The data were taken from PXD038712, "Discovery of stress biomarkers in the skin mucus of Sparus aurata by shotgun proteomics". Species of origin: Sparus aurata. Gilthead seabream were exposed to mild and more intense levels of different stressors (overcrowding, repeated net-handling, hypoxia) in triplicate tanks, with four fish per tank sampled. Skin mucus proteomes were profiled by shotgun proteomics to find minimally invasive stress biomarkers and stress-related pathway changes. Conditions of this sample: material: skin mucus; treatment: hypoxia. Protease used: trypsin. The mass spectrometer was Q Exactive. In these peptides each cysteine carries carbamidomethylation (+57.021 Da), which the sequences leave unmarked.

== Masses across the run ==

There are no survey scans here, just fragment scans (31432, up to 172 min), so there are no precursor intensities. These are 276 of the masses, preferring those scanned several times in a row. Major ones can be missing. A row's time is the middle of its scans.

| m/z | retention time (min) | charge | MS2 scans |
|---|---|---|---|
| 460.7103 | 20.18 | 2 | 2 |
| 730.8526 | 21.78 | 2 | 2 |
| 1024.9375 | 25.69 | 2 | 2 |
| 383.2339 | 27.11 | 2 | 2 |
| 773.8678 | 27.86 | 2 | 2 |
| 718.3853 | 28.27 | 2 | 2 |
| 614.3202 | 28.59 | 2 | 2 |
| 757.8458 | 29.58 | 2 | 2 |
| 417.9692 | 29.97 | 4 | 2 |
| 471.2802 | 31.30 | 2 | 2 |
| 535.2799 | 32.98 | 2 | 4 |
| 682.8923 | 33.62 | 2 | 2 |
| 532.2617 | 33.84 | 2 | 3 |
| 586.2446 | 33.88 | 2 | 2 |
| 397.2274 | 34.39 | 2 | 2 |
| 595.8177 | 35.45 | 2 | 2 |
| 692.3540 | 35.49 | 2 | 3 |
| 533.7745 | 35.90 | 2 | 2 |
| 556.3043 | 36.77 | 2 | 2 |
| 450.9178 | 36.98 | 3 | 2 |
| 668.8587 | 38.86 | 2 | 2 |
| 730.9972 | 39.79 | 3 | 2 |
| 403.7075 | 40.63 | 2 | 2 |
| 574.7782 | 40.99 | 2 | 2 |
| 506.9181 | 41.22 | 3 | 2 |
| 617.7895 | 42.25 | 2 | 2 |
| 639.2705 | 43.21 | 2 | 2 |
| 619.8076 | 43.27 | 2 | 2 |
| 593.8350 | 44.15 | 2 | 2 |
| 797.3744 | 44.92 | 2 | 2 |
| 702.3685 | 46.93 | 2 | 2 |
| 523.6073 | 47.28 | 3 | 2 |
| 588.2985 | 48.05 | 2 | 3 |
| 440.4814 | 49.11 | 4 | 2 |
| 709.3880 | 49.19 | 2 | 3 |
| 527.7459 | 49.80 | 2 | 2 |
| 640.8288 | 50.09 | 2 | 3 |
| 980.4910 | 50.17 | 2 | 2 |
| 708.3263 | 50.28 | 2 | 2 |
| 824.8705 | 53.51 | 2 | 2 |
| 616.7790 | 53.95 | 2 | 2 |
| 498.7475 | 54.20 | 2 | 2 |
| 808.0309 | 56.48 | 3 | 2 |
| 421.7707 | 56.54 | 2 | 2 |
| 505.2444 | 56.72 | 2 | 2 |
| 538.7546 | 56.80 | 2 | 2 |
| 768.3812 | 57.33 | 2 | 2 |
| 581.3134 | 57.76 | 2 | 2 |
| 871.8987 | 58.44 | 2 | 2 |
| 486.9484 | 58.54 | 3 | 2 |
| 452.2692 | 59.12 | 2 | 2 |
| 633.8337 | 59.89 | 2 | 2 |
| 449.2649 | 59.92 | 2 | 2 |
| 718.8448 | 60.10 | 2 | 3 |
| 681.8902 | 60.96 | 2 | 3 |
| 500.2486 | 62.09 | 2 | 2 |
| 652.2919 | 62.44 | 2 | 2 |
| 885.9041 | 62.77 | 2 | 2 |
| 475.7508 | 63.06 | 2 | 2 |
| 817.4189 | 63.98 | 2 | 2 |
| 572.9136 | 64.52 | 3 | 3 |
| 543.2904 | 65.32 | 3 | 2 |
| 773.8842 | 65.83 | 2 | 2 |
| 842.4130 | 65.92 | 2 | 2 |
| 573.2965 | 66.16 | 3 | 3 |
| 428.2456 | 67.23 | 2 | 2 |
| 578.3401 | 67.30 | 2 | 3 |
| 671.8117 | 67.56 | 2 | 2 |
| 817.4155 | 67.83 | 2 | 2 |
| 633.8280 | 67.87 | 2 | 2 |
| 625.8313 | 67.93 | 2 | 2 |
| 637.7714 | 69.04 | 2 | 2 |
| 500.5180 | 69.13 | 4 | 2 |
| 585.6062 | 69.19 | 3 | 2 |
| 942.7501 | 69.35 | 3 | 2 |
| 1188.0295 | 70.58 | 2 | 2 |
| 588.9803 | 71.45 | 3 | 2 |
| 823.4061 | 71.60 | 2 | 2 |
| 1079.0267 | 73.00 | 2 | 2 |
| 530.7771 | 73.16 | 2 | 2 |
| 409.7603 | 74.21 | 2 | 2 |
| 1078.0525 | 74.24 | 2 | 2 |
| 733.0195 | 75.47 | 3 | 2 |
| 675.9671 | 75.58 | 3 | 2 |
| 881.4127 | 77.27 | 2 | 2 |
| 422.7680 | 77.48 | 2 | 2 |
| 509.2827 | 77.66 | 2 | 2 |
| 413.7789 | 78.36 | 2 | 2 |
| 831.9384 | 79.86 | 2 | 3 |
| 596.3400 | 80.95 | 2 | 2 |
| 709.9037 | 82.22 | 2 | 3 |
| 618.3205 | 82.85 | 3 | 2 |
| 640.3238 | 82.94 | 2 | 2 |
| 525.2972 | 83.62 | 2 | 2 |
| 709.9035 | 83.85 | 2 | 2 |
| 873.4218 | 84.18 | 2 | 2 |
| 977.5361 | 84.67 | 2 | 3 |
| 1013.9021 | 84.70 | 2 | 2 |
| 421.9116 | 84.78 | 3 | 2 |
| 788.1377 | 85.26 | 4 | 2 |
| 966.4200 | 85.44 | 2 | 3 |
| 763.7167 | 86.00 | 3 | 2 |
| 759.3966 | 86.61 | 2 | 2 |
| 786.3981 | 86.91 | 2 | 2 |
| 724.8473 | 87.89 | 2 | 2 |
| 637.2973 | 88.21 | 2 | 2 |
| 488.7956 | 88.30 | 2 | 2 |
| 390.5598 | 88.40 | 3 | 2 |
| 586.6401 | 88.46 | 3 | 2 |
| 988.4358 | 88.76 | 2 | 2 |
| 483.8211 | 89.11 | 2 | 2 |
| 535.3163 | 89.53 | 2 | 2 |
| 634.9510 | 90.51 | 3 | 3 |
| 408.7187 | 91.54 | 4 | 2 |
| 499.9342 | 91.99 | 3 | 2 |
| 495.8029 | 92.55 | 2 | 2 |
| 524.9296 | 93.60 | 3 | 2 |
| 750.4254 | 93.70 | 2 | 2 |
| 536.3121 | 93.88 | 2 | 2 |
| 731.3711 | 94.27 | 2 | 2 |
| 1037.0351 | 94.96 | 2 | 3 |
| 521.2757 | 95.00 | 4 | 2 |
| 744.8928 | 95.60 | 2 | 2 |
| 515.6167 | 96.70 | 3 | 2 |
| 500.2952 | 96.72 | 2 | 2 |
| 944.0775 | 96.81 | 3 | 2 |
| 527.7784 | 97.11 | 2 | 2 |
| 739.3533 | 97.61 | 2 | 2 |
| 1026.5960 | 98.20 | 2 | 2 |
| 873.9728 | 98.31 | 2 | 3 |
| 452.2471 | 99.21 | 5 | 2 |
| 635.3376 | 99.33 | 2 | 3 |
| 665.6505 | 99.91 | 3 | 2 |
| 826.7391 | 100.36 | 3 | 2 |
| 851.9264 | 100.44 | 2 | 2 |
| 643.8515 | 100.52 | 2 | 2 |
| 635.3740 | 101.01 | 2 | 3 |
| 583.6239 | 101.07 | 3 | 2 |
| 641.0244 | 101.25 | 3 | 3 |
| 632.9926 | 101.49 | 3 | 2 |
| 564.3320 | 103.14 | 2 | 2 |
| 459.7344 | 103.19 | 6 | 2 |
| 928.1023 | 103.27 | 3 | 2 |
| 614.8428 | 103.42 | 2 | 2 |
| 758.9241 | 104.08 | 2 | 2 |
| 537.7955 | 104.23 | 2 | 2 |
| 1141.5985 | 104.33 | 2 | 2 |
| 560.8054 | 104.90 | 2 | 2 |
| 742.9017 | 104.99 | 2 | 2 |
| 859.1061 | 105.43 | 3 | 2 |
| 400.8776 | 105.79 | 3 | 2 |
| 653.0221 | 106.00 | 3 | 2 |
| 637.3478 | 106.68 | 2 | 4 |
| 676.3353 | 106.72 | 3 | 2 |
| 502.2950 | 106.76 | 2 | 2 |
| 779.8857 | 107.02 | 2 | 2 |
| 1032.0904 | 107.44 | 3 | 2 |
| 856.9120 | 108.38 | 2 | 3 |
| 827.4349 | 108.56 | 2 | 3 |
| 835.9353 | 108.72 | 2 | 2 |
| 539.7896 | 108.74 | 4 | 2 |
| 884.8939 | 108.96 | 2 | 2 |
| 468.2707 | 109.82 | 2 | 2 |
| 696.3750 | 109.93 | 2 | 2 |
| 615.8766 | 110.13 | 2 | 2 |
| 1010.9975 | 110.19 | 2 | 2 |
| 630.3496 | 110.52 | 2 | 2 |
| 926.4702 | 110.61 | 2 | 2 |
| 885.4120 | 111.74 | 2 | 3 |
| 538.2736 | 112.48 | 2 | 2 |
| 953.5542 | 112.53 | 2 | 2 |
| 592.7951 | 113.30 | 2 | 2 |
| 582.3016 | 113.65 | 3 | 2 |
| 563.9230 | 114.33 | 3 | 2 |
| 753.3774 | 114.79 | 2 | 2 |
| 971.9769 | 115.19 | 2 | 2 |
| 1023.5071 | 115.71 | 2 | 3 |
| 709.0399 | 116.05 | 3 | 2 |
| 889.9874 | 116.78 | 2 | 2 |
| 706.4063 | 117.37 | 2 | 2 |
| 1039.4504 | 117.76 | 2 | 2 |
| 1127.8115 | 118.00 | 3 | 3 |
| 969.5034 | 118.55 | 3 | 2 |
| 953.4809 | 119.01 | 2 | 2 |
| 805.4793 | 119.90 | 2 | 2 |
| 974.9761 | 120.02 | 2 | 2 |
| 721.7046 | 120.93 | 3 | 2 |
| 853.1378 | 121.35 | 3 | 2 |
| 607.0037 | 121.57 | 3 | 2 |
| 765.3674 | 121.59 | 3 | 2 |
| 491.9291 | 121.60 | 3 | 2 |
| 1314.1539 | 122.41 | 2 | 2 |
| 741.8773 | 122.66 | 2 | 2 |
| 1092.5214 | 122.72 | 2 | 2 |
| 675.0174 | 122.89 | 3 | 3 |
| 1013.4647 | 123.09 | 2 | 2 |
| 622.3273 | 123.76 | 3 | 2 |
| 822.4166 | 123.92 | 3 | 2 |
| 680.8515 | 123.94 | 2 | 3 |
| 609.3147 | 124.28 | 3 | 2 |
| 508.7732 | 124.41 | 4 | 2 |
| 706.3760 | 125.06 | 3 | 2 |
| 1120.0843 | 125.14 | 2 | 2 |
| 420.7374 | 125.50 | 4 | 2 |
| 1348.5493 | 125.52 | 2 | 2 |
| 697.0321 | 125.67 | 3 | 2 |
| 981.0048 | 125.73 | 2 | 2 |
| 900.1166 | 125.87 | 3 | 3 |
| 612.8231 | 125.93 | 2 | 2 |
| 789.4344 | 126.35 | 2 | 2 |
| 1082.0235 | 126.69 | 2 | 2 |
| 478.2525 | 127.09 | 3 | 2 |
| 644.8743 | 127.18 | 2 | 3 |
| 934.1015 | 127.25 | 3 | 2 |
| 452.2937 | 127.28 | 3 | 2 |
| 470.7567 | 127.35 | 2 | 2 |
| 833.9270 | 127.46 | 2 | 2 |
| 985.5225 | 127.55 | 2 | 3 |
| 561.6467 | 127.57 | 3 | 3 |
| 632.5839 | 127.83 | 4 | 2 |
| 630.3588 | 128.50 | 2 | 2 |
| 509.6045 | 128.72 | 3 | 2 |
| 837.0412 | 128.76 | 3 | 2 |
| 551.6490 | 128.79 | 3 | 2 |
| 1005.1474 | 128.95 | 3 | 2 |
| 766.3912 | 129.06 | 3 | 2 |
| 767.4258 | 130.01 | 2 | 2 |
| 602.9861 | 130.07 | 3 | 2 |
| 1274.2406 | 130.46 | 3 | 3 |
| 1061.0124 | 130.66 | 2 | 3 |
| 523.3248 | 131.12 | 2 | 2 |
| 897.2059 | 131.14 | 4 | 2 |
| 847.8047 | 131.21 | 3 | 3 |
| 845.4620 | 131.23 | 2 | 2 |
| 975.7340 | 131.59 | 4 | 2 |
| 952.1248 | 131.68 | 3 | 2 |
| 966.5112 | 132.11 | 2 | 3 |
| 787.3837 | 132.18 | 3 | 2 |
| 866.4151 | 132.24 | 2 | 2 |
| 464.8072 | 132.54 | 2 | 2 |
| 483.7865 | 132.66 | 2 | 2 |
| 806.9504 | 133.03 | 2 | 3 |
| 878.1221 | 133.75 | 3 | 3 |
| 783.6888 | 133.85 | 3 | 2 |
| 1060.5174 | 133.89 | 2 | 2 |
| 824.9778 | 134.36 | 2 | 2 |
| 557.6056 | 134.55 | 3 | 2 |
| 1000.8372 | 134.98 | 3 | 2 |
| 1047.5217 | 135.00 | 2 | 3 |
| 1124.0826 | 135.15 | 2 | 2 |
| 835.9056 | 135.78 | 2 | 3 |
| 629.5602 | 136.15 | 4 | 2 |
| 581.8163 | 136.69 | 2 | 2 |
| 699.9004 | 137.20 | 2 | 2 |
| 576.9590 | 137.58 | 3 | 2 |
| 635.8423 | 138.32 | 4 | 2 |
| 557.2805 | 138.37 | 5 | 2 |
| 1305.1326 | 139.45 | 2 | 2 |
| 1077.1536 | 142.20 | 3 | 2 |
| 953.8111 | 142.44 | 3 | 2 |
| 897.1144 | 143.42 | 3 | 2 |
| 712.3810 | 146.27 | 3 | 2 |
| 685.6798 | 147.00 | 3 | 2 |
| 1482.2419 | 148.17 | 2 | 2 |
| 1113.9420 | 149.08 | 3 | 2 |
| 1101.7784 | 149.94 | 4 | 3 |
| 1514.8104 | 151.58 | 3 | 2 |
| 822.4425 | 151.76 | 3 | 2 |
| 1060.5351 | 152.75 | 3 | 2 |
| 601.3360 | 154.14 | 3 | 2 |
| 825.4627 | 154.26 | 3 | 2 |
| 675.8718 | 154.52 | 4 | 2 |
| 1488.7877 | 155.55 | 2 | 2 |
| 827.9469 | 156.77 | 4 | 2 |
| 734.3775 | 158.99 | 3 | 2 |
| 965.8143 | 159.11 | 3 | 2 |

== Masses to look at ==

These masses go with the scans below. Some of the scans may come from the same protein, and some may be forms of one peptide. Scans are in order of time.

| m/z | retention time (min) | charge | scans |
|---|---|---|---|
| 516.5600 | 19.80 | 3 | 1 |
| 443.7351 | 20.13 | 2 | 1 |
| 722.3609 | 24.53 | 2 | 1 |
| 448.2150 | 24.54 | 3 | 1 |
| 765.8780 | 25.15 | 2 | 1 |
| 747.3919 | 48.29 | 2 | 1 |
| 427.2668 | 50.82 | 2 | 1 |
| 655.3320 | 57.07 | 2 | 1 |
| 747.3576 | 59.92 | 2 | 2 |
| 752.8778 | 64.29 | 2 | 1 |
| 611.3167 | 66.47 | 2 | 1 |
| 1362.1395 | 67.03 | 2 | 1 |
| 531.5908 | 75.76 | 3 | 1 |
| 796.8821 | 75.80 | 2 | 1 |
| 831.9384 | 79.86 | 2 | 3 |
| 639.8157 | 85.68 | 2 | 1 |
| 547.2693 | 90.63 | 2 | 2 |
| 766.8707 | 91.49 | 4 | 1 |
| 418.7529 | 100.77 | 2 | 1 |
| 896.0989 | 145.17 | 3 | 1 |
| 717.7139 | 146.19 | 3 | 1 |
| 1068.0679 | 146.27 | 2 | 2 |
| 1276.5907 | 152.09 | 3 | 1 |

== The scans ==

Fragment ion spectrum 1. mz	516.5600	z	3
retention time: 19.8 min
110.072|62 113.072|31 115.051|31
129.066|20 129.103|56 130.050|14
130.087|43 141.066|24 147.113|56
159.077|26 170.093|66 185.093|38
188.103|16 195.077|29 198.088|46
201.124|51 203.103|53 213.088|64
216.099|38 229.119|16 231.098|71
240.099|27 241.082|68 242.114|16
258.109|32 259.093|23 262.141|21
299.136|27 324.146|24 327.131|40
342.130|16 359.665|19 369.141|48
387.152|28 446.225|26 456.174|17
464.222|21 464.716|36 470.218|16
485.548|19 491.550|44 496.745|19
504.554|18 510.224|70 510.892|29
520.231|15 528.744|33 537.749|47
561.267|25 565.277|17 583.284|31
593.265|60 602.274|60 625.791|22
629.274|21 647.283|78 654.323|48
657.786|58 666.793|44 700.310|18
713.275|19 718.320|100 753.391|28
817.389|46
Leading candidate: GGTEEEQVAHTM[Oxidation]DK (99%)
Matched peaks: 718.320 (y6), 647.283 (y5), 231.098 (internal-TE), 510.224 (y4), 241.082 (internal-EE-H2O), 213.088 (internal-TE-H2O), 110.072 (imm(H)), 593.265 (y10-H2O²⁺), 602.274 (y10²⁺), 657.786 (y11-H2O²⁺), 147.113 (y1), 129.103 (y1-H2O), 203.103 (internal-TE-CO), 654.323 (y6-CH4SO), 369.141 (internal-EEQ-H2O), 537.749 (y9²⁺), 198.088 (b3-H2O), 817.389 (y7), 666.793 (y11²⁺), 130.087 (y1-NH3), 327.131 (b4-H2O), 216.099 (b3), 464.716 (y8-NH3²⁺), 528.744 (y9-H2O²⁺), 258.109 (internal-EQ), 115.051 (b2), 583.284 (y5-CH4SO), 753.391 (y7-CH4SO), 387.152 (internal-EEQ), 240.099 (internal-EQ-H2O), 159.077 (internal-GT), 446.225 (y4-CH4SO), 324.146 (y5²⁺), 141.066 (internal-GT-H2O), 259.093 (internal-EE), 629.274 (y5-H2O), 464.222 (y8-H2O²⁺), 262.141 (y2), 359.665 (y6²⁺), 713.275 (b7-H2O), 700.310 (y6-H2O), 456.174 (b5-H2O), 188.103 (a3)

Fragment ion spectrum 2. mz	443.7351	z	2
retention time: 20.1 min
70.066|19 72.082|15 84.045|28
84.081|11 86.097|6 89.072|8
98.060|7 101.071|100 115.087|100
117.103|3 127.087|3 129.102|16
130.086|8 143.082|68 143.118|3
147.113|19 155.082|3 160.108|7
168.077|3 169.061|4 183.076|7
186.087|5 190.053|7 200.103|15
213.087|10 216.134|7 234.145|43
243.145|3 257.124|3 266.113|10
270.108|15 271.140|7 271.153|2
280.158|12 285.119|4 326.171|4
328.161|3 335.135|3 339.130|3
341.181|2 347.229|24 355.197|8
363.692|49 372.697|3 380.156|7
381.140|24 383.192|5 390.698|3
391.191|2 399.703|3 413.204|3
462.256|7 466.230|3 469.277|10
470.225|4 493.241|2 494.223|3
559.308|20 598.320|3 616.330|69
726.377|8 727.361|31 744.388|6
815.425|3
Leading candidate: AAQGPDLSK (99%)
Matched peaks: 115.087 (a2), 101.071 (imm(Q)), 616.330 (y6), 143.082 (b2), 363.692 (y7-H2O²⁺), 234.145 (y2), 727.361 (y7-NH3), 84.045 (imm(Q-NH3)), 347.229 (y3), 559.308 (y5), 70.066 (imm(P)), 147.113 (y1), 129.102 (y1-H2O), 200.103 (internal-AQ), 270.108 (internal-GPD), 280.158 (y5²⁺), 84.081 (imm(K-NH3)), 213.087 (internal-PD), 726.377 (y7-H2O), 130.086 (y1-NH3), 462.256 (y4), 271.140 (b3), 216.134 (y2-H2O), 86.097 (imm(L/I)), 744.388 (y7), 383.192 (internal-GPDL), 186.087 (internal-QG), 326.171 (internal-PDL), 815.425 (y8), 372.697 (y7²⁺), 127.087 (internal-GP-CO), 257.124 (internal-AQG), 413.204 (internal-PDLS), 598.320 (y6-H2O), 155.082 (internal-GP), 328.161 (b4), 243.145 (a3), 399.703 (y8-NH3²⁺), 271.153 (y5-H2O²⁺)

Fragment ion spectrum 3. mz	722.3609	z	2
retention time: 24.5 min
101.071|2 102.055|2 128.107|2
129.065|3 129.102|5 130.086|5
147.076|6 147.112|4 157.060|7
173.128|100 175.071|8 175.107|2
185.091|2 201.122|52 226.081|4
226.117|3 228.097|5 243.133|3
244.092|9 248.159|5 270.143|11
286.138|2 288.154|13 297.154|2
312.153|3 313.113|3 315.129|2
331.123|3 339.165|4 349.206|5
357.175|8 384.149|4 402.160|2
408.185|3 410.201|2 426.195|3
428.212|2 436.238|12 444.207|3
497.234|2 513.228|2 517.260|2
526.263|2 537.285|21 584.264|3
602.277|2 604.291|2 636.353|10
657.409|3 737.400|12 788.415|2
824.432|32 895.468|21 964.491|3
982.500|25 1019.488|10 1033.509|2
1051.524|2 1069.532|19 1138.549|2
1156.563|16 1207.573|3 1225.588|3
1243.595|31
Leading candidate: SLSSSSASTVTSTTK (99%)
Matched peaks: 173.128 (a2), 201.122 (b2), 824.432 (y8), 1243.595 (y13), 982.500 (y10), 537.285 (y5), 895.468 (y9), 1069.532 (y11), 1156.563 (y12), 288.154 (b3), 737.400 (y7), 436.238 (y4), 270.143 (b3-H2O), 636.353 (y6), 175.071 (internal-SS), 357.175 (b4-H2O), 157.060 (internal-SS-H2O), 147.076 (internal-SS-CO), 349.206 (y3), 248.159 (y2), 129.102 (y1-H2O), 130.086 (y1-NH3), 147.112 (y1), 1225.588 (y13-H2O), 964.491 (y10-H2O), 444.207 (b5-H2O), 1051.524 (y11-H2O), 526.263 (y11-H2O²⁺), 602.277 (b7-H2O), 1138.549 (y12-H2O)

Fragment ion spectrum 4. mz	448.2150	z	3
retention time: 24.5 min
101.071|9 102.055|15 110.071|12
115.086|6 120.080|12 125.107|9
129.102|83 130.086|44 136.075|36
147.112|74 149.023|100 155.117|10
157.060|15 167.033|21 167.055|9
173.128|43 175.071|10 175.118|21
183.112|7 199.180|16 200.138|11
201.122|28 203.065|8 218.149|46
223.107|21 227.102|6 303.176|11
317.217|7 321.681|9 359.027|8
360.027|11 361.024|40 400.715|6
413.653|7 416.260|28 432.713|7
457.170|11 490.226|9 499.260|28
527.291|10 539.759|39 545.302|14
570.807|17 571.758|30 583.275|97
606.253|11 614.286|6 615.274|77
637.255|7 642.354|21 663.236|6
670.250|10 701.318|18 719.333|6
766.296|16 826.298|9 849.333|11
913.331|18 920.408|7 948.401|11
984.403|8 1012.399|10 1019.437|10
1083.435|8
Leading candidate: LSYDRDEM[Oxidation]VAK (99%)
Matched peaks: 583.275 (y10-CH4SO²⁺), 129.102 (y1-H2O), 615.274 (y10²⁺), 147.112 (y1), 218.149 (y2), 130.086 (y1-NH3), 173.128 (a2), 539.759 (y9-CH4SO²⁺), 136.075 (imm(Y)), 571.758 (y9²⁺), 201.122 (b2), 102.055 (imm(E)), 200.138 (y2-H2O), 490.226 (y8²⁺), 183.112 (b2-H2O), 317.217 (y3), 432.713 (y7²⁺), 400.715 (y7-CH4SO²⁺)

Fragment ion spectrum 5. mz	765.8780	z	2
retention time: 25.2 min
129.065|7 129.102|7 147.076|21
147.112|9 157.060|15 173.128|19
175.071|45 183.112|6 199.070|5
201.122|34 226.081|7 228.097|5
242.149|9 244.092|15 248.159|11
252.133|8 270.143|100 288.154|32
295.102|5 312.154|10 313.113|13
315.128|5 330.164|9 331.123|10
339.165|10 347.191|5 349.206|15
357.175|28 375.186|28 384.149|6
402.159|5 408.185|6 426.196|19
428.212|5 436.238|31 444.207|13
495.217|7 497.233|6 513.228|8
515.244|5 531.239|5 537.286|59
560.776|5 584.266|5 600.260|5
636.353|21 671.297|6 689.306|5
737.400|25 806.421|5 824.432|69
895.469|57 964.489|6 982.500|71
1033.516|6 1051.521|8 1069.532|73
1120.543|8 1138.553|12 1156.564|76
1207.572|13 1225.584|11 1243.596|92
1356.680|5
Relative to scan 3, the neutral mass is about 87.03 Da heavier. The peaks in common include that scan's y6, y7, y8, y9, y10, y11, y12 and y13. Shifted by that mass: that scan's b2 to 288.154 (b3 here), b3 to 375.186 (b4 here).
Leading candidate: SSLSSSSASTVTSTTK (99%)
Matched peaks: 270.143 (b3-H2O), 1243.596 (y13), 1156.564 (y12), 1069.532 (y11), 982.500 (y10), 824.432 (y8), 537.286 (y5), 895.469 (y9), 175.071 (b2), 201.122 (internal-SL), 288.154 (b3), 436.238 (y4), 357.175 (b4-H2O), 375.186 (b4), 737.400 (y7), 636.353 (y6), 147.076 (a2), 173.128 (internal-SL-CO), 349.206 (y3), 157.060 (b2-H2O), 444.207 (b5-H2O), 1138.553 (y12-H2O), 1225.584 (y13-H2O), 248.159 (y2), 147.112 (y1), 1051.521 (y11-H2O), 129.102 (y1-H2O), 964.489 (y10-H2O), 183.112 (internal-SL-H2O), 1356.680 (y14), 531.239 (b6-H2O), 806.421 (y8-H2O), 689.306 (b8-H2O), 347.191 (a4)

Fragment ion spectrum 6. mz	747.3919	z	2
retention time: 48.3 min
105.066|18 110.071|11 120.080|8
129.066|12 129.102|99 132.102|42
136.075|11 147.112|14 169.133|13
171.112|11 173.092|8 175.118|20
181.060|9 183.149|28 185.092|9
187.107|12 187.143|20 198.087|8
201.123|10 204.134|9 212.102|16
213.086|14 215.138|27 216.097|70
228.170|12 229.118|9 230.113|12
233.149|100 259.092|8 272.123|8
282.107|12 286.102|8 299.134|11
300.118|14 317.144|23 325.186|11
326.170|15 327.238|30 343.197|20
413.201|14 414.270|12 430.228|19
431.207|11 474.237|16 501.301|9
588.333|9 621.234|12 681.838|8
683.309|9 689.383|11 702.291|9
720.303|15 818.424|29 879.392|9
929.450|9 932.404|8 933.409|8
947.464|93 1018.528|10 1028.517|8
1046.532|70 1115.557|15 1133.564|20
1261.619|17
Leading candidate: KVVSSSTEEVSQTL (99%)
Matched peaks: 233.149 (y2), 947.464 (b9), 216.097 (internal-SQ), 1046.532 (b10), 132.102 (y1), 327.238 (b3), 818.424 (b8), 215.138 (y2-H2O), 317.144 (internal-SQT), 343.197 (y3-H2O), 1133.564 (b11), 430.228 (y4-H2O), 1261.619 (b12), 474.237 (b9²⁺), 212.102 (internal-QT-H2O), 1115.557 (b11-H2O), 414.270 (b4), 230.113 (internal-QT), 187.107 (internal-VS), 228.170 (b2), 689.383 (b7), 299.134 (internal-SQT-H2O), 201.123 (internal-EV-CO), 229.118 (internal-EV), 588.333 (b6), 501.301 (b5), 929.450 (b9-H2O), 259.092 (internal-EE), 681.838 (b13²⁺), 1028.517 (b10-H2O), 198.087 (internal-SQ-H2O)

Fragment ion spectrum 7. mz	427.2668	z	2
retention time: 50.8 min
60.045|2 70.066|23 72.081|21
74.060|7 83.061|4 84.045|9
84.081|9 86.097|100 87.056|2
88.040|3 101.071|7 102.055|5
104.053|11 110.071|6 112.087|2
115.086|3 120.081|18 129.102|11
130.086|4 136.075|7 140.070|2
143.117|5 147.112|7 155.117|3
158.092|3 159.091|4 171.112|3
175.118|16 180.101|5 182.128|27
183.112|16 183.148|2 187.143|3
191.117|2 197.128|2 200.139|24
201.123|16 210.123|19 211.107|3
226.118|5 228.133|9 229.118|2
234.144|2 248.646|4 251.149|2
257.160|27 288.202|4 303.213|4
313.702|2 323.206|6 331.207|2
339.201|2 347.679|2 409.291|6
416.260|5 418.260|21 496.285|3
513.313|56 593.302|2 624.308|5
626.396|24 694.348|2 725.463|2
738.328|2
Leading candidate: QVLPQLR (99%)
Matched peaks: 86.097 (imm(L/I)), 513.313 (y4), 257.160 (y4²⁺), 626.396 (y5), 200.139 (a2), 70.066 (imm(P)), 418.260 (precursor-H2O²⁺), 72.081 (imm(V)), 210.123 (b2-H2O), 175.118 (y1), 84.045 (imm(Q-NH3)), 228.133 (b2), 101.071 (a1), 323.206 (b3-H2O), 416.260 (y3), 226.118 (internal-PQ), 288.202 (y2), 248.646 (y4-NH3²⁺), 158.092 (y1-NH3), 496.285 (y4-NH3), 211.107 (b2-NH3), 112.087 (imm(R-NH3)), 725.463 (y6), 339.201 (internal-LPQ), 313.702 (y5²⁺)

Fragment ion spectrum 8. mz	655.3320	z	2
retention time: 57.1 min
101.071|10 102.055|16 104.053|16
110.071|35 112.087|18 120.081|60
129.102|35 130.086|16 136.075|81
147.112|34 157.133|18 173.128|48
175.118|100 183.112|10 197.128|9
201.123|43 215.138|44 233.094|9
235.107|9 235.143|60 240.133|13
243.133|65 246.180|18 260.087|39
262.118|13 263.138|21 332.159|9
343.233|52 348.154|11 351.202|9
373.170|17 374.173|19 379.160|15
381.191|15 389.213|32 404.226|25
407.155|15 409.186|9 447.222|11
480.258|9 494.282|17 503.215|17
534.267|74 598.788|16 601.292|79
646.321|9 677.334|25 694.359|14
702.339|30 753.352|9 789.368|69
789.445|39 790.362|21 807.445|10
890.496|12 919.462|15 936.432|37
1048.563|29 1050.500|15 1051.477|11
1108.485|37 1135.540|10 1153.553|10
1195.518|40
Leading candidate: LEMEIAEYRR (99%)
Matched peaks: 175.118 (y1), 136.075 (imm(Y)), 534.267 (y8²⁺), 243.133 (b2), 215.138 (a2), 677.334 (y5-NH3), 404.226 (y6²⁺), 374.173 (b3), 112.087 (imm(R-NH3)), 503.215 (b4), 494.282 (y3), 598.788 (y9²⁺), 102.055 (imm(E)), 104.053 (imm(M)), 919.462 (y7-NH3), 1050.500 (y8-NH3), 694.359 (y5), 807.445 (y6), 1135.540 (b9), 646.321 (precursor-H2O²⁺)

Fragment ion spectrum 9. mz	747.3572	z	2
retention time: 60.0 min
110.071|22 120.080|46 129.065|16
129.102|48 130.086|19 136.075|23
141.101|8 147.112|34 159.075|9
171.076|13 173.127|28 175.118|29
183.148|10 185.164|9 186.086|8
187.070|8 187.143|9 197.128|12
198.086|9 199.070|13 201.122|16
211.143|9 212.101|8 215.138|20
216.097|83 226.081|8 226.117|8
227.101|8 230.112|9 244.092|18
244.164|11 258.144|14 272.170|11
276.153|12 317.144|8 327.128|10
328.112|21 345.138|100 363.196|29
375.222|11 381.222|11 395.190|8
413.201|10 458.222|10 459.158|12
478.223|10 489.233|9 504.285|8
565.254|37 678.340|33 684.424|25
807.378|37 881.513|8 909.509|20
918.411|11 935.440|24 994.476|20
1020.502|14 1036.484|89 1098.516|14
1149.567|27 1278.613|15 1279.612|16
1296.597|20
Leading candidate: TNEITQEISDSTR (99%)
Matched peaks: 345.138 (b3), 1036.484 (y9), 216.097 (b2), 565.254 (y5), 807.378 (y7), 678.340 (y6), 175.118 (y1), 363.196 (y3), 173.127 (internal-IS-CO), 1149.567 (y10), 935.440 (y8), 328.112 (b3-NH3), 215.138 (internal-IT), 244.092 (internal-NE), 1279.612 (y11 M+1), 201.122 (internal-IS), 1278.613 (y11), 199.070 (b2-NH3), 197.128 (internal-IT-H2O), 918.411 (y8-NH3), 327.128 (b3-H2O), 458.222 (b4), 478.223 (y4), 230.112 (internal-TQ), 187.143 (internal-IT-CO), 198.086 (b2-H2O), 395.190 (y7-H2O²⁺), 226.081 (internal-NE-H2O), 212.101 (internal-TQ-H2O), 317.144 (a3)

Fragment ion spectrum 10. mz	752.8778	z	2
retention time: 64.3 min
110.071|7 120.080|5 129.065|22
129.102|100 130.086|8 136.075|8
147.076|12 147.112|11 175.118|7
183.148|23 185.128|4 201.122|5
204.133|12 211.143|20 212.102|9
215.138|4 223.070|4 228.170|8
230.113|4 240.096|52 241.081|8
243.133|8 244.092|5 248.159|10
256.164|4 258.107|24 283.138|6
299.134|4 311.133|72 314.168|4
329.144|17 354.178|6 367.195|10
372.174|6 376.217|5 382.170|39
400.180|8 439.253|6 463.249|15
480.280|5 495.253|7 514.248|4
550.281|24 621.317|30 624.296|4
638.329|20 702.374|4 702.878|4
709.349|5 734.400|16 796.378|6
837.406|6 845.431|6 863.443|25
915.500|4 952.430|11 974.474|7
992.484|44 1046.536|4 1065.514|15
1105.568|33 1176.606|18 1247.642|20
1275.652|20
Leading candidate: EQAALEELASSQTK (99%)
Matched peaks: 129.102 (y1-H2O), 311.133 (b3-H2O), 240.096 (b2-H2O), 992.484 (y9), 382.170 (b4-H2O), 1105.568 (y10), 621.317 (y6), 863.443 (y8), 258.107 (b2), 550.281 (y5), 1247.642 (y12), 1176.606 (y11), 329.144 (b3), 734.400 (y7), 463.249 (y4), 147.112 (y1), 248.159 (y2), 241.081 (b2-NH3), 243.133 (internal-LE), 400.180 (b4), 130.086 (y1-NH3), 974.474 (y9-H2O), 495.253 (b5-H2O), 372.174 (internal-LEE), 845.431 (y8-H2O), 376.217 (y3), 624.296 (b6-H2O), 314.168 (internal-ALE), 256.164 (internal-AAL), 185.128 (internal-AL), 230.113 (a2), 215.138 (internal-LE-CO)

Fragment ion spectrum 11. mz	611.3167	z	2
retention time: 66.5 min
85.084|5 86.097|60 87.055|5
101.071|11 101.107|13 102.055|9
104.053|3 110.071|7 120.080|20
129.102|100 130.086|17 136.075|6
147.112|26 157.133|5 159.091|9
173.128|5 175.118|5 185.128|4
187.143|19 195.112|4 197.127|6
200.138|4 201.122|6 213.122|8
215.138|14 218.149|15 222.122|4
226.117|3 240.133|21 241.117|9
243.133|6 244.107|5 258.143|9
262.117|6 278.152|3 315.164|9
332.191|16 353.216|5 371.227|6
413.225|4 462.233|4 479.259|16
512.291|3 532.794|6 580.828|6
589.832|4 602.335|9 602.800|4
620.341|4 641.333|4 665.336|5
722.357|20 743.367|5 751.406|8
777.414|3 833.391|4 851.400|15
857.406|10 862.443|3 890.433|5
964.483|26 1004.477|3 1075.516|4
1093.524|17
Leading candidate: KELEGWFNAK (99%)
Matched peaks: 129.102 (y1-H2O), 86.097 (imm(L/I)), 147.112 (y1), 964.483 (y8), 240.133 (b2-H2O), 120.080 (imm(F)), 722.357 (y6), 130.086 (y1-NH3), 1093.524 (y9), 332.191 (y3), 479.259 (y4), 851.400 (y7), 218.149 (y2), 215.138 (internal-EL-CO), 101.107 (a1), 258.143 (b2), 159.091 (imm(W)), 102.055 (imm(E)), 315.164 (y3-NH3), 241.117 (b2-NH3), 243.133 (internal-EL), 371.227 (b3), 201.122 (y2-NH3), 262.117 (internal-FN), 87.055 (imm(N)), 743.367 (b6), 244.107 (internal-GW), 665.336 (y5), 890.433 (b7), 353.216 (b3-H2O), 602.800 (precursor-NH3²⁺), 200.138 (y2-H2O), 1075.516 (b9), 462.233 (y4-NH3), 833.391 (y7-H2O), 1004.477 (b8), 862.443 (a7)

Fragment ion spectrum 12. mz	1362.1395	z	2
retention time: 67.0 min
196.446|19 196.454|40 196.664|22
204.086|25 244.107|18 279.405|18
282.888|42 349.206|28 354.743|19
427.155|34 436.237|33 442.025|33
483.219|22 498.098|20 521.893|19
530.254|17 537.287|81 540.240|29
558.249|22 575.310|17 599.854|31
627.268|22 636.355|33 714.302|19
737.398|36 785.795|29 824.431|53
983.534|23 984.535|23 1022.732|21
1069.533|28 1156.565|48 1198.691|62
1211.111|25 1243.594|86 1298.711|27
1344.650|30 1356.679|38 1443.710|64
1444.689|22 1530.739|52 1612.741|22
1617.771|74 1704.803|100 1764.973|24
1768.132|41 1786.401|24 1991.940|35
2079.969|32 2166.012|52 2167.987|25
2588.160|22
Compared with scan 5, the neutral mass is about 1192.52 Da heavier. Shared peaks include scan 5's y5, y6, y7, y8, y11, y12, y13 and y14.
Leading candidate: GEGGGSISSSSLSSSSLSSSSASTVTSTTK (99%)
Matched peaks: 1704.803 (y18), 1243.594 (y13), 537.287 (y5), 1617.771 (y17), 1443.710 (y15), 824.431 (y8), 1530.739 (y16), 2166.012 (y23), 1156.565 (y12), 1356.679 (y14), 737.398 (y7), 1991.940 (y21), 427.155 (b6-H2O), 636.355 (y6), 436.237 (y4), 540.240 (b7-H2O), 1069.533 (y11), 349.206 (y3), 627.268 (b8-H2O), 558.249 (b7), 714.302 (b9-H2O), 530.254 (a7)

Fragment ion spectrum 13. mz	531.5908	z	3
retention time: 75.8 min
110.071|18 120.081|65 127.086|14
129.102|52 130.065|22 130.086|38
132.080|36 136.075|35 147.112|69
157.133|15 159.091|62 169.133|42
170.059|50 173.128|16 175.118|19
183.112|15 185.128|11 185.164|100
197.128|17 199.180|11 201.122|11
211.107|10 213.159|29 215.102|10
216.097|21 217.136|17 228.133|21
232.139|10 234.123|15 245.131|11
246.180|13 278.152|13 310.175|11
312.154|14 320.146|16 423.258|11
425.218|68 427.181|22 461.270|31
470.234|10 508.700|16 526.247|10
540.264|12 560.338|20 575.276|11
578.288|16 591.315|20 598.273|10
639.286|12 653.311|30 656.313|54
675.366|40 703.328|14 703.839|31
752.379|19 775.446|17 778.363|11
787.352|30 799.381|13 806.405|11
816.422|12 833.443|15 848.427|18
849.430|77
Leading candidate: WTRPDMMDVTNVK (99%)
Matched peaks: 147.112 (y1), 159.091 (imm(W)), 656.313 (b5), 129.102 (y1-H2O), 675.366 (y6), 130.086 (y1-NH3), 461.270 (y4), 703.839 (y12²⁺), 653.311 (y11²⁺), 787.352 (b6), 560.338 (y5), 320.146 (b5-NH3²⁺), 508.700 (b8-NH3²⁺), 246.180 (y2), 639.286 (b5-NH3), 806.405 (y7), 470.234 (internal-TRPD)

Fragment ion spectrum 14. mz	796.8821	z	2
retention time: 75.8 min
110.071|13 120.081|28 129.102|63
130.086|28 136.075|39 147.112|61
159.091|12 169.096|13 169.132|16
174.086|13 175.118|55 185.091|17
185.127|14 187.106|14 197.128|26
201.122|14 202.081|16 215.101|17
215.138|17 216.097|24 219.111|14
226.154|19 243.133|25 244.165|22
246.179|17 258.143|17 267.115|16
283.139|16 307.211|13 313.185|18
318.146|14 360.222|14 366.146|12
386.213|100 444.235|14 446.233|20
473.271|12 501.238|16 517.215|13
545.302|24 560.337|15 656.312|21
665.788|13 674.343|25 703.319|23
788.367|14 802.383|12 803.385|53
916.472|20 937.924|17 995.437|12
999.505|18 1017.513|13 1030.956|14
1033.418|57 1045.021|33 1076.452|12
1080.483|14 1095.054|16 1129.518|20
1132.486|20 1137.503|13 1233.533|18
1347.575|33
The same neutral mass as scan 13, in a different charge state and at about the same time. Recurring here: scan 13's b5, y1, y2 and y5.
Leading candidate: WTRPDMMDVTNVK (99%)
Matched peaks: 129.102 (y1-H2O), 147.112 (y1), 1033.418 (b8), 1347.575 (b11), 130.086 (y1-NH3), 656.312 (b5), 1132.486 (b9), 1233.533 (b10), 246.179 (y2), 560.337 (y5), 360.222 (y3), 444.235 (b3), 788.367 (precursor-NH3²⁺), 517.215 (b8²⁺), 159.091 (imm(W))
Likely also present: NSVTSRPLEGETTTLEEVSSPR (3+, m/z 797.07): 175.118 (y1), 202.081 (b2), 446.233 (y4), 545.302 (y5), 674.343 (y6), 803.385 (y7), 916.472 (y8), 1017.513 (y9)

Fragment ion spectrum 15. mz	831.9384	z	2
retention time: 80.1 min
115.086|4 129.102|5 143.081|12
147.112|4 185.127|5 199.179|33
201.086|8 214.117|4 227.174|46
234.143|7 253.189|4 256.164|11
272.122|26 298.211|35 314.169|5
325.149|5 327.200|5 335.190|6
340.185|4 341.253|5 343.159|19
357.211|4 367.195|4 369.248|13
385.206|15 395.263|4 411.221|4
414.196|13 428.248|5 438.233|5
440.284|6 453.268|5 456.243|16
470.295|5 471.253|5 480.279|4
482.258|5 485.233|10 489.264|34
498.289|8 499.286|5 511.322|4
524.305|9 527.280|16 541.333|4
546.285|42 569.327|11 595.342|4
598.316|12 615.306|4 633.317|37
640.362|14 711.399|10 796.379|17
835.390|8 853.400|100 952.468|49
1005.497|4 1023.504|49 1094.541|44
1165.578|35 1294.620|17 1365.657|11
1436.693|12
Leading candidate: unidentified

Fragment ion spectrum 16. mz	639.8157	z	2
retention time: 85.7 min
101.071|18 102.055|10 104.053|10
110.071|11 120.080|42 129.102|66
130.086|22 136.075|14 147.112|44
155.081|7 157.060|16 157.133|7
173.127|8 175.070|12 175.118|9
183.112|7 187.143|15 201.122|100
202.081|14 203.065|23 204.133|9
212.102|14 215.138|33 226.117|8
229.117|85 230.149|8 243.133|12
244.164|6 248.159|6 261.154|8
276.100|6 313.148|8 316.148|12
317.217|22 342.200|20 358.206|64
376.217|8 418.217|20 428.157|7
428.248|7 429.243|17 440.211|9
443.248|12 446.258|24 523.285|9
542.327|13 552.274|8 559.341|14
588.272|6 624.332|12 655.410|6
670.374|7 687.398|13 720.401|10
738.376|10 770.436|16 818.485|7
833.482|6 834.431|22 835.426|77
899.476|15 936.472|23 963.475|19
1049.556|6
Leading candidate: SDLEM[Oxidation]QIEGLK (99%)
Matched peaks: 129.102 (y1-H2O), 147.112 (y1), 446.258 (y4), 203.065 (b2), 317.217 (y3), 130.086 (y1-NH3), 834.431 (y7), 963.475 (y8), 101.071 (imm(Q)), 770.436 (y7-CH4SO), 899.476 (y8-CH4SO), 559.341 (y5), 687.398 (y6), 175.070 (a2), 316.148 (b3), 102.055 (imm(E)), 104.053 (imm(M)), 670.374 (y6-NH3), 428.248 (y4-H2O)
Likely also present: ITKPGAVDFSNQLLAPGGK (3+, m/z 638.35): 204.133 (y2), 215.138 (b2), 261.154 (y3), 358.206 (y4), 429.243 (y5), 542.327 (y6), 655.410 (y7)

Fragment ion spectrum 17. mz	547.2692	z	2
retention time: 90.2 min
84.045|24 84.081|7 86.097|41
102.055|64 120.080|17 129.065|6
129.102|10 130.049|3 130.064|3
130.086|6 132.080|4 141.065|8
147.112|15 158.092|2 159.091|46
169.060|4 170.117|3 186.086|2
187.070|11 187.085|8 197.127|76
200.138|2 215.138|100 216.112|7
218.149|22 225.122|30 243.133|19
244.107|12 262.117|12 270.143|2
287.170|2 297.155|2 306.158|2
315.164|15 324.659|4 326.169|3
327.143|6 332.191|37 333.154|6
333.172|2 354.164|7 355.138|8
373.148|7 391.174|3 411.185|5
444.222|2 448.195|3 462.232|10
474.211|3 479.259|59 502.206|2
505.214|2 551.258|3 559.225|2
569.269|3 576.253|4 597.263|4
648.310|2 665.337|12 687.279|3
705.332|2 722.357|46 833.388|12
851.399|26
Against scan 11, the neutral mass is about 128.10 Da lighter. Recurring here: that scan's y1, y2, y3, y4, y5, y6 and y7. Shifted by that mass: scan 11's b3 to 243.133 (b2 here).
Leading candidate: ELEGWFNAK (99%)
Matched peaks: 215.138 (a2), 102.055 (a1), 479.259 (y4), 159.091 (imm(W)), 722.357 (y6), 86.097 (imm(L/I)), 332.191 (y3), 225.122 (b2-H2O), 851.399 (y7), 84.045 (imm(E-H2O)), 218.149 (y2), 243.133 (b2), 120.080 (imm(F)), 315.164 (y3-NH3), 147.112 (y1), 665.337 (y5), 833.388 (y7-H2O), 262.117 (internal-FN), 244.107 (internal-GW), 187.070 (internal-EG), 129.102 (y1-H2O), 462.232 (y4-NH3), 355.138 (internal-EGW-H2O), 216.112 (internal-GW-CO), 84.081 (imm(K-NH3)), 354.164 (b3-H2O), 373.148 (internal-EGW), 333.154 (internal-FNA), 130.086 (y1-NH3), 411.185 (b4-H2O), 169.060 (internal-EG-H2O), 324.659 (y5-NH3²⁺), 597.263 (b5-H2O), 391.174 (internal-GWF), 448.195 (internal-WFN), 200.138 (y2-H2O), 186.086 (internal-NA), 705.332 (y6-NH3), 333.172 (y5²⁺), 505.214 (internal-GWFN), 648.310 (y5-NH3), 158.092 (internal-NA-CO)

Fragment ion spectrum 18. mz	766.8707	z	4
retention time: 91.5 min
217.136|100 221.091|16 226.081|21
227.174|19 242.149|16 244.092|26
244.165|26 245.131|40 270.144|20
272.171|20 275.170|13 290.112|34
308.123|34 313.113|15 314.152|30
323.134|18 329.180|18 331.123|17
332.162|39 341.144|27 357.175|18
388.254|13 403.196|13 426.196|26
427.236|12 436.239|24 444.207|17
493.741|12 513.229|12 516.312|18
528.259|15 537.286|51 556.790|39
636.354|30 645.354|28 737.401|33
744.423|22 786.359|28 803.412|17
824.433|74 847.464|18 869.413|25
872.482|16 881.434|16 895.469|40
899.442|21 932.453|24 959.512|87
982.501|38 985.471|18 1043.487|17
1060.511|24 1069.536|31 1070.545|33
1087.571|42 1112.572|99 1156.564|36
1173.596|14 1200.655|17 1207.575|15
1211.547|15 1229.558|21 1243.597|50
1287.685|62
Relative to scan 12, this peptide measures about 341.19 Da heavier. The peaks in common include that scan's y4, y5, y6, y7, y8, y11, y12 and y13. Moved by the same mass: that scan's b7 to 899.442 (b10 here).
Leading candidate: LLDGEGGGSISSSSLSSSSLSSSSASTVTSTTK (90%)
Matched peaks: 824.433 (y8), 537.286 (y5), 1243.597 (y13), 895.469 (y9), 982.501 (y10), 1156.564 (y12), 1070.545 (y11 M+1), 737.401 (y7), 1069.536 (y11), 636.354 (y6), 786.359 (b9), 244.092 (internal-GEG), 436.239 (y4), 1229.558 (b14-H2O), 899.442 (b10), 226.081 (internal-GEG-H2O), 227.174 (b2), 881.434 (b10-H2O), 528.259 (b5)

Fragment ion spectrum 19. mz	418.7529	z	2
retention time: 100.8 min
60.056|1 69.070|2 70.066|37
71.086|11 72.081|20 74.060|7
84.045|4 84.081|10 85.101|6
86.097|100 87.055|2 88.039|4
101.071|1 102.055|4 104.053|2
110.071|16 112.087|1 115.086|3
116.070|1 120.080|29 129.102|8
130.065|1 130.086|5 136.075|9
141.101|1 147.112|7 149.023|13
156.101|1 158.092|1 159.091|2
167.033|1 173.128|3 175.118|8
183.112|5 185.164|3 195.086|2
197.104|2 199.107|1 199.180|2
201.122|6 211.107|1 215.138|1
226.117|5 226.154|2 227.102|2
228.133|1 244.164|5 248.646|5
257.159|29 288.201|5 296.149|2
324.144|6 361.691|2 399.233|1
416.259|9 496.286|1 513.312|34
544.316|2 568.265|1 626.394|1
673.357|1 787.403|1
Against scan 7, this peptide measures about 17.03 Da lighter. Shared peaks include scan 7's y1, y2, y3, y4, y4²⁺ and y5. Moved by the same mass: that scan's b2 to 211.107.
Leading candidate: [Gln->pyro-Glu]-QVLPQLR (99%)
Matched peaks: 86.097 (imm(L/I)), 70.066 (imm(P)), 513.312 (y4), 257.159 (y4²⁺), 72.081 (imm(V)), 416.259 (y3), 175.118 (y1), 183.112 (a2), 226.117 (internal-PQ), 288.201 (y2), 248.646 (y4-NH3²⁺), 84.045 (a1), 626.394 (y5), 496.286 (y4-NH3), 158.092 (y1-NH3), 211.107 (b2), 101.071 (imm(Q)), 399.233 (y3-NH3), 112.087 (imm(R-NH3))

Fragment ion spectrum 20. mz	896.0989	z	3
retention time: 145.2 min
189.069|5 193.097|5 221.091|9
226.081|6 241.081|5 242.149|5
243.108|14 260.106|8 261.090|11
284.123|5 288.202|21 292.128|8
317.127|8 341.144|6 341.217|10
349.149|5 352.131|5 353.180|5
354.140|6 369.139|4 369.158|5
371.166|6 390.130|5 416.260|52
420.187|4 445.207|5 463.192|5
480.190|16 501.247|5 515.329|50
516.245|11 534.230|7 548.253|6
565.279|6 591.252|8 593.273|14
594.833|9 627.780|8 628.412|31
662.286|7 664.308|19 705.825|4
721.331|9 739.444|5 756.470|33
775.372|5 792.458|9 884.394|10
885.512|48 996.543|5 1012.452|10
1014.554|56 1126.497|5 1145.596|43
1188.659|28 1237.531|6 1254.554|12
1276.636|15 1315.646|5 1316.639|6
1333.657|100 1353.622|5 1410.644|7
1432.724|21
Leading candidate: YGMQLAGYQNQVGMMEEQLVQLR (99%)
Matched peaks: 1333.657 (y11), 1014.554 (y8), 416.260 (y3), 515.329 (y4), 885.512 (y7), 1145.596 (y9), 756.470 (y6), 628.412 (y5), 288.202 (y2), 1432.724 (y12), 664.308 (b6), 480.190 (b4), 1276.636 (y10), 243.108 (internal-QN), 593.273 (b5), 1254.554 (b11), 261.090 (internal-ME), 884.394 (b8), 341.217 (internal-QLV), 1012.452 (b9), 221.091 (b2), 721.331 (b7), 317.127 (internal-GMQ), 292.128 (internal-YQ), 260.106 (internal-MQ), 534.230 (internal-YQNQ), 1410.644 (b13), 1316.639 (y11-NH3), 371.166 (internal-QNQ), 565.279 (a5), 1237.531 (b11-NH3), 189.069 (internal-GM), 193.097 (a2), 390.130 (internal-MEE), 1126.497 (b10), 349.149 (internal-GYQ), 463.192 (internal-GYQN), 996.543 (y8-H2O), 242.149 (internal-QL), 352.131 (b3), 739.444 (y6-NH3), 1353.622 (b12), 1315.646 (y11-H2O), 420.187 (internal-AGYQ)

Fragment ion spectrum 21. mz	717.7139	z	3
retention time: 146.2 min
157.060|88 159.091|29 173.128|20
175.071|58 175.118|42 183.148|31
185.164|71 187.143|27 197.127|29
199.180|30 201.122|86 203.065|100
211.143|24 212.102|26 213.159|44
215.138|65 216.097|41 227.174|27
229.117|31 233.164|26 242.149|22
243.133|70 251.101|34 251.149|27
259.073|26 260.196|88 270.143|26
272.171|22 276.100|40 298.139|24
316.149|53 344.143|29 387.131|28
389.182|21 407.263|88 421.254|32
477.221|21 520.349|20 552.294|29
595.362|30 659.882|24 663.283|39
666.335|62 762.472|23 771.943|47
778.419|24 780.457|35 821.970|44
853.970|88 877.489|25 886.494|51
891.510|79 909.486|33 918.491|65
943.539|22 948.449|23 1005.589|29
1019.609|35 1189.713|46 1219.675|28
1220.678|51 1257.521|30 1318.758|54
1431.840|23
Against scan 16, the neutral mass is about 872.50 Da heavier. Recurring here: scan 16's b2 and b3. Shifted by that mass: scan 16's y1 to 1019.609 (y8 here), y3 to 1189.713 (y10 here), y4 to 1318.758 (y11 here), y5 to 1431.840 (y12 here).
Leading candidate: SDLEM[Oxidation]QIEGLKEELIFLK (99%)
Matched peaks: 203.065 (b2), 853.970 (y14²⁺), 260.196 (y2), 407.263 (y3), 891.510 (y7), 918.491 (y15²⁺), 175.071 (a2), 1318.758 (y11), 316.149 (b3), 886.494 (y15-CH4SO²⁺), 771.943 (y13-NH3²⁺), 1189.713 (y10), 821.970 (y14-CH4SO²⁺), 780.457 (y13²⁺), 1019.609 (y8), 909.486 (y15-H2O²⁺), 595.362 (y10²⁺), 298.139 (b3-H2O), 659.882 (y11²⁺), 762.472 (y6), 1431.840 (y12), 389.182 (internal-M[Oxidation]QI), 520.349 (y4)
Likely also present: DDLFNTNATIVATLADACAR (3+, m/z 718.02): 175.118 (y1), 344.143 (b3), 477.221 (y4), 663.283 (y6), 948.449 (y9)

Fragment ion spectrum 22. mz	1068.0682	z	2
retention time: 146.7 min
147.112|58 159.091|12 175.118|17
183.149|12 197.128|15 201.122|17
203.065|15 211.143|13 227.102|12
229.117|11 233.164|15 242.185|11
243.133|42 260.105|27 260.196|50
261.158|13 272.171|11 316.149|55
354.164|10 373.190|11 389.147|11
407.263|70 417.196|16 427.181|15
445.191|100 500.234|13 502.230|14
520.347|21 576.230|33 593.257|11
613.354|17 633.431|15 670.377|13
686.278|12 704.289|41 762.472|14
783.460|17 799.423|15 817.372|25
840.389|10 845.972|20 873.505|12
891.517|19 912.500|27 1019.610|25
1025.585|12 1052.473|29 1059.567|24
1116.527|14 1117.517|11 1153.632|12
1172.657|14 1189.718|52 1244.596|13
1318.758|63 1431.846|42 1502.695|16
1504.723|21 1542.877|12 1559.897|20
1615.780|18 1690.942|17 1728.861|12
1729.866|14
Compared with scan 21, this peptide measures about 16.00 Da lighter. Shared peaks include that scan's y3, y4, y6, y7, y8, y10, y11 and y12. Moved by the same mass, divided by the ion's charge: scan 21's y14²⁺ to 845.972.
Leading candidate: SDLEMQIEGLKEELIFLK (99%)
Matched peaks: 445.191 (b4), 407.263 (y3), 1318.758 (y11), 147.112 (y1), 316.149 (b3), 1189.718 (y10), 260.196 (y2), 1431.846 (y12), 243.133 (internal-LE), 704.289 (b6), 576.230 (b5), 260.105 (internal-MQ), 817.372 (b7), 1019.610 (y8), 520.347 (y4), 1559.897 (y13), 845.972 (y14²⁺), 891.517 (y7), 1615.780 (b14), 201.122 (internal-DL-CO), 1690.942 (y14), 1502.695 (b13), 417.196 (a4), 633.431 (y5), 203.065 (b2), 233.164 (internal-IF-CO), 427.181 (b4-H2O), 762.472 (y6), 1116.527 (b10), 1729.866 (b15 M+1), 502.230 (internal-LEMQ), 261.158 (internal-IF), 1542.877 (y13-NH3), 873.505 (y7-H2O), 1728.861 (b15), 686.278 (b6-H2O), 242.185 (y2-H2O), 229.117 (internal-DL), 389.147 (internal-EMQ), 373.190 (internal-MQI)

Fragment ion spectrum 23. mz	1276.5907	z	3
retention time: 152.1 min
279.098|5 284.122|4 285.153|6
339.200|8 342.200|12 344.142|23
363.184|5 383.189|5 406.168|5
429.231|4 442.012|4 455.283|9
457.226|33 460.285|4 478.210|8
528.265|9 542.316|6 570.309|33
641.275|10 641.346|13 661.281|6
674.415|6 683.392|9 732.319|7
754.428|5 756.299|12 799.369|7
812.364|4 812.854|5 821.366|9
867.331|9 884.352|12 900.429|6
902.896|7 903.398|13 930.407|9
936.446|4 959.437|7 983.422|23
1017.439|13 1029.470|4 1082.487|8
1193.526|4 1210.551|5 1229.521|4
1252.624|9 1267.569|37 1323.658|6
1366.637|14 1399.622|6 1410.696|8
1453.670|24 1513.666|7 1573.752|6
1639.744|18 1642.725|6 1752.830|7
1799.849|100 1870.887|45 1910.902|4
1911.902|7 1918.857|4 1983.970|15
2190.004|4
Leading candidate: SPNSLHYMSPDGLNQYLSALWSVGQVVQDYDTDK (90%)
Matched peaks: 1267.569 (y11), 1453.670 (y13), 983.422 (y8), 1639.744 (y14), 1366.637 (y12), 903.398 (b16²⁺ M+1), 1017.439 (b9), 884.352 (y7), 756.299 (y6), 641.275 (y5), 930.407 (b8), 821.366 (b15²⁺), 867.331 (y7-NH3), 1082.487 (y9), 478.210 (y4), 799.369 (b7), 1911.902 (y17 M+1), 1752.830 (y15), 902.896 (b16²⁺), 959.437 (b17²⁺), 1513.666 (b14), 1399.622 (b13), 285.153 (internal-GLN), 812.854 (b15-NH3²⁺), 1210.551 (y10), 279.098 (internal-DY), 383.189 (internal-PDGL), 363.184 (y3), 406.168 (internal-NQY), 1029.470 (b19-H2O²⁺), 812.364 (b15-H2O²⁺), 1229.521 (b11), 1910.902 (y17), 1193.526 (y10-NH3)
Likely also present: DIDLLIAPEYSAGNMFETLTLAR (2+, m/z 1277.15): 344.142 (b3), 457.226 (b4), 460.285 (y4), 570.309 (b5), 674.415 (y6), 683.392 (b6), 754.428 (b7), 1252.624 (y11), 1323.658 (y12), 1410.696 (y13), 1573.752 (y14), 1799.849 (y16), 1870.887 (y17), 1983.970 (y18)

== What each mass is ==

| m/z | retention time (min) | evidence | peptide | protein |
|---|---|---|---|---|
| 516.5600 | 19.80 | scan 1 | GGTEEEQVAHTM[Oxidation]DK | TALDO1 |
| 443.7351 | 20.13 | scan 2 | AAQGPDLSK | Keratin, type I cytoskeletal 13-like (A0A671WEC4) (or a close relative) |
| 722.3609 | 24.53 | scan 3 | SLSSSSASTVTSTTK | Keratin, type I cytoskeletal 13-like (A0A671WEC4) (or a close relative) |
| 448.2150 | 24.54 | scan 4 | LSYDRDEM[Oxidation]VAK | TALDO1 |
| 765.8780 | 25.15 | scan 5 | SSLSSSSASTVTSTTK | Keratin, type I cytoskeletal 13-like (A0A671WEC4) (or a close relative) |
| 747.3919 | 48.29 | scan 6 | KVVSSSTEEVSQTL | Keratin, type I cytoskeletal 13-like (A0A671WEC4) (or a close relative) |
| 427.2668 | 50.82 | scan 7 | QVLPQLR | CPNE1 |
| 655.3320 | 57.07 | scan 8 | LEMEIAEYRR | Keratin, type I cytoskeletal 13-like (A0A671WEC4) (or a close relative) |
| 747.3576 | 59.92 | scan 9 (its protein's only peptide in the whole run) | TNEITQEISDSTR | MAP4K3 (rests on one peptide) |
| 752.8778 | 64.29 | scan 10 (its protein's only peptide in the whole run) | EQAALEELASSQTK | SPAG7 (rests on one peptide) |
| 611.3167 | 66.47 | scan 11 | KELEGWFNAK | Keratin, type I cytoskeletal 13-like (A0A671WEC4) (or a close relative) |
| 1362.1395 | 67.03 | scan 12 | GEGGGSISSSSLSSSSLSSSSASTVTSTTK | Keratin, type I cytoskeletal 13-like (A0A671WEC4) (or a close relative) |
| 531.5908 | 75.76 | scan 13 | WTRPDMMDVTNVK | Leukocyte elastase inhibitor (A0A671Z2S9) |
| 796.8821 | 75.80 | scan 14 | WTRPDMMDVTNVK | Leukocyte elastase inhibitor (A0A671Z2S9) |
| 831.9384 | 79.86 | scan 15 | unknown | - |
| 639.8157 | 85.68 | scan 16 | SDLEM[Oxidation]QIEGLK | Keratin, type I cytoskeletal 13-like (A0A671WEC4) (or a close relative) |
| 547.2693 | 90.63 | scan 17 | ELEGWFNAK | Keratin, type I cytoskeletal 13-like (A0A671WEC4) (or a close relative) |
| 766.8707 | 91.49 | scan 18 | LLDGEGGGSISSSSLSSSSLSSSSASTVTSTTK | Keratin, type I cytoskeletal 13-like (A0A671WEC4) (or a close relative) |
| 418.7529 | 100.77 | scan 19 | [Gln->pyro-Glu]-QVLPQLR | CPNE1 |
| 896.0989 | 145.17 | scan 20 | YGMQLAGYQNQVGMMEEQLVQLR | Keratin, type I cytoskeletal 13-like (A0A671WEC4) (or a close relative) |
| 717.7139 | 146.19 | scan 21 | SDLEM[Oxidation]QIEGLKEELIFLK | Keratin, type I cytoskeletal 13-like (A0A671WEC4) (or a close relative) |
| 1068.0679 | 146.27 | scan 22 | SDLEMQIEGLKEELIFLK | Keratin, type I cytoskeletal 13-like (A0A671WEC4) (or a close relative) |
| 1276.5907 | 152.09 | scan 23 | SPNSLHYMSPDGLNQYLSALWSVGQVVQDYDTDK | CPNE1 |

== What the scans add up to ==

- Scans 1 and 4: 2 peptides of Transaldolase (TALDO1, A0A671TRA6). These scans cover residues 74-87 and 112-122 of its 339 residues.
- Scans 2, 3, 5, 6, 8, 11, 12, 16, 17, 18, 20, 21 and 22: 12 peptides of Keratin, type I cytoskeletal 13-like (LOC115575999, A0A671WEC4). These scans cover residues 217-234, 258-266, 284-293, 350-372, 392-434 and 448-461 of its 461 residues.
- Scans 7, 19 and 23: 2 peptides of Copine-3 (CPNE1, A0A671YCU1). These scans cover residues 301-334 and 379-385 of its 530 residues.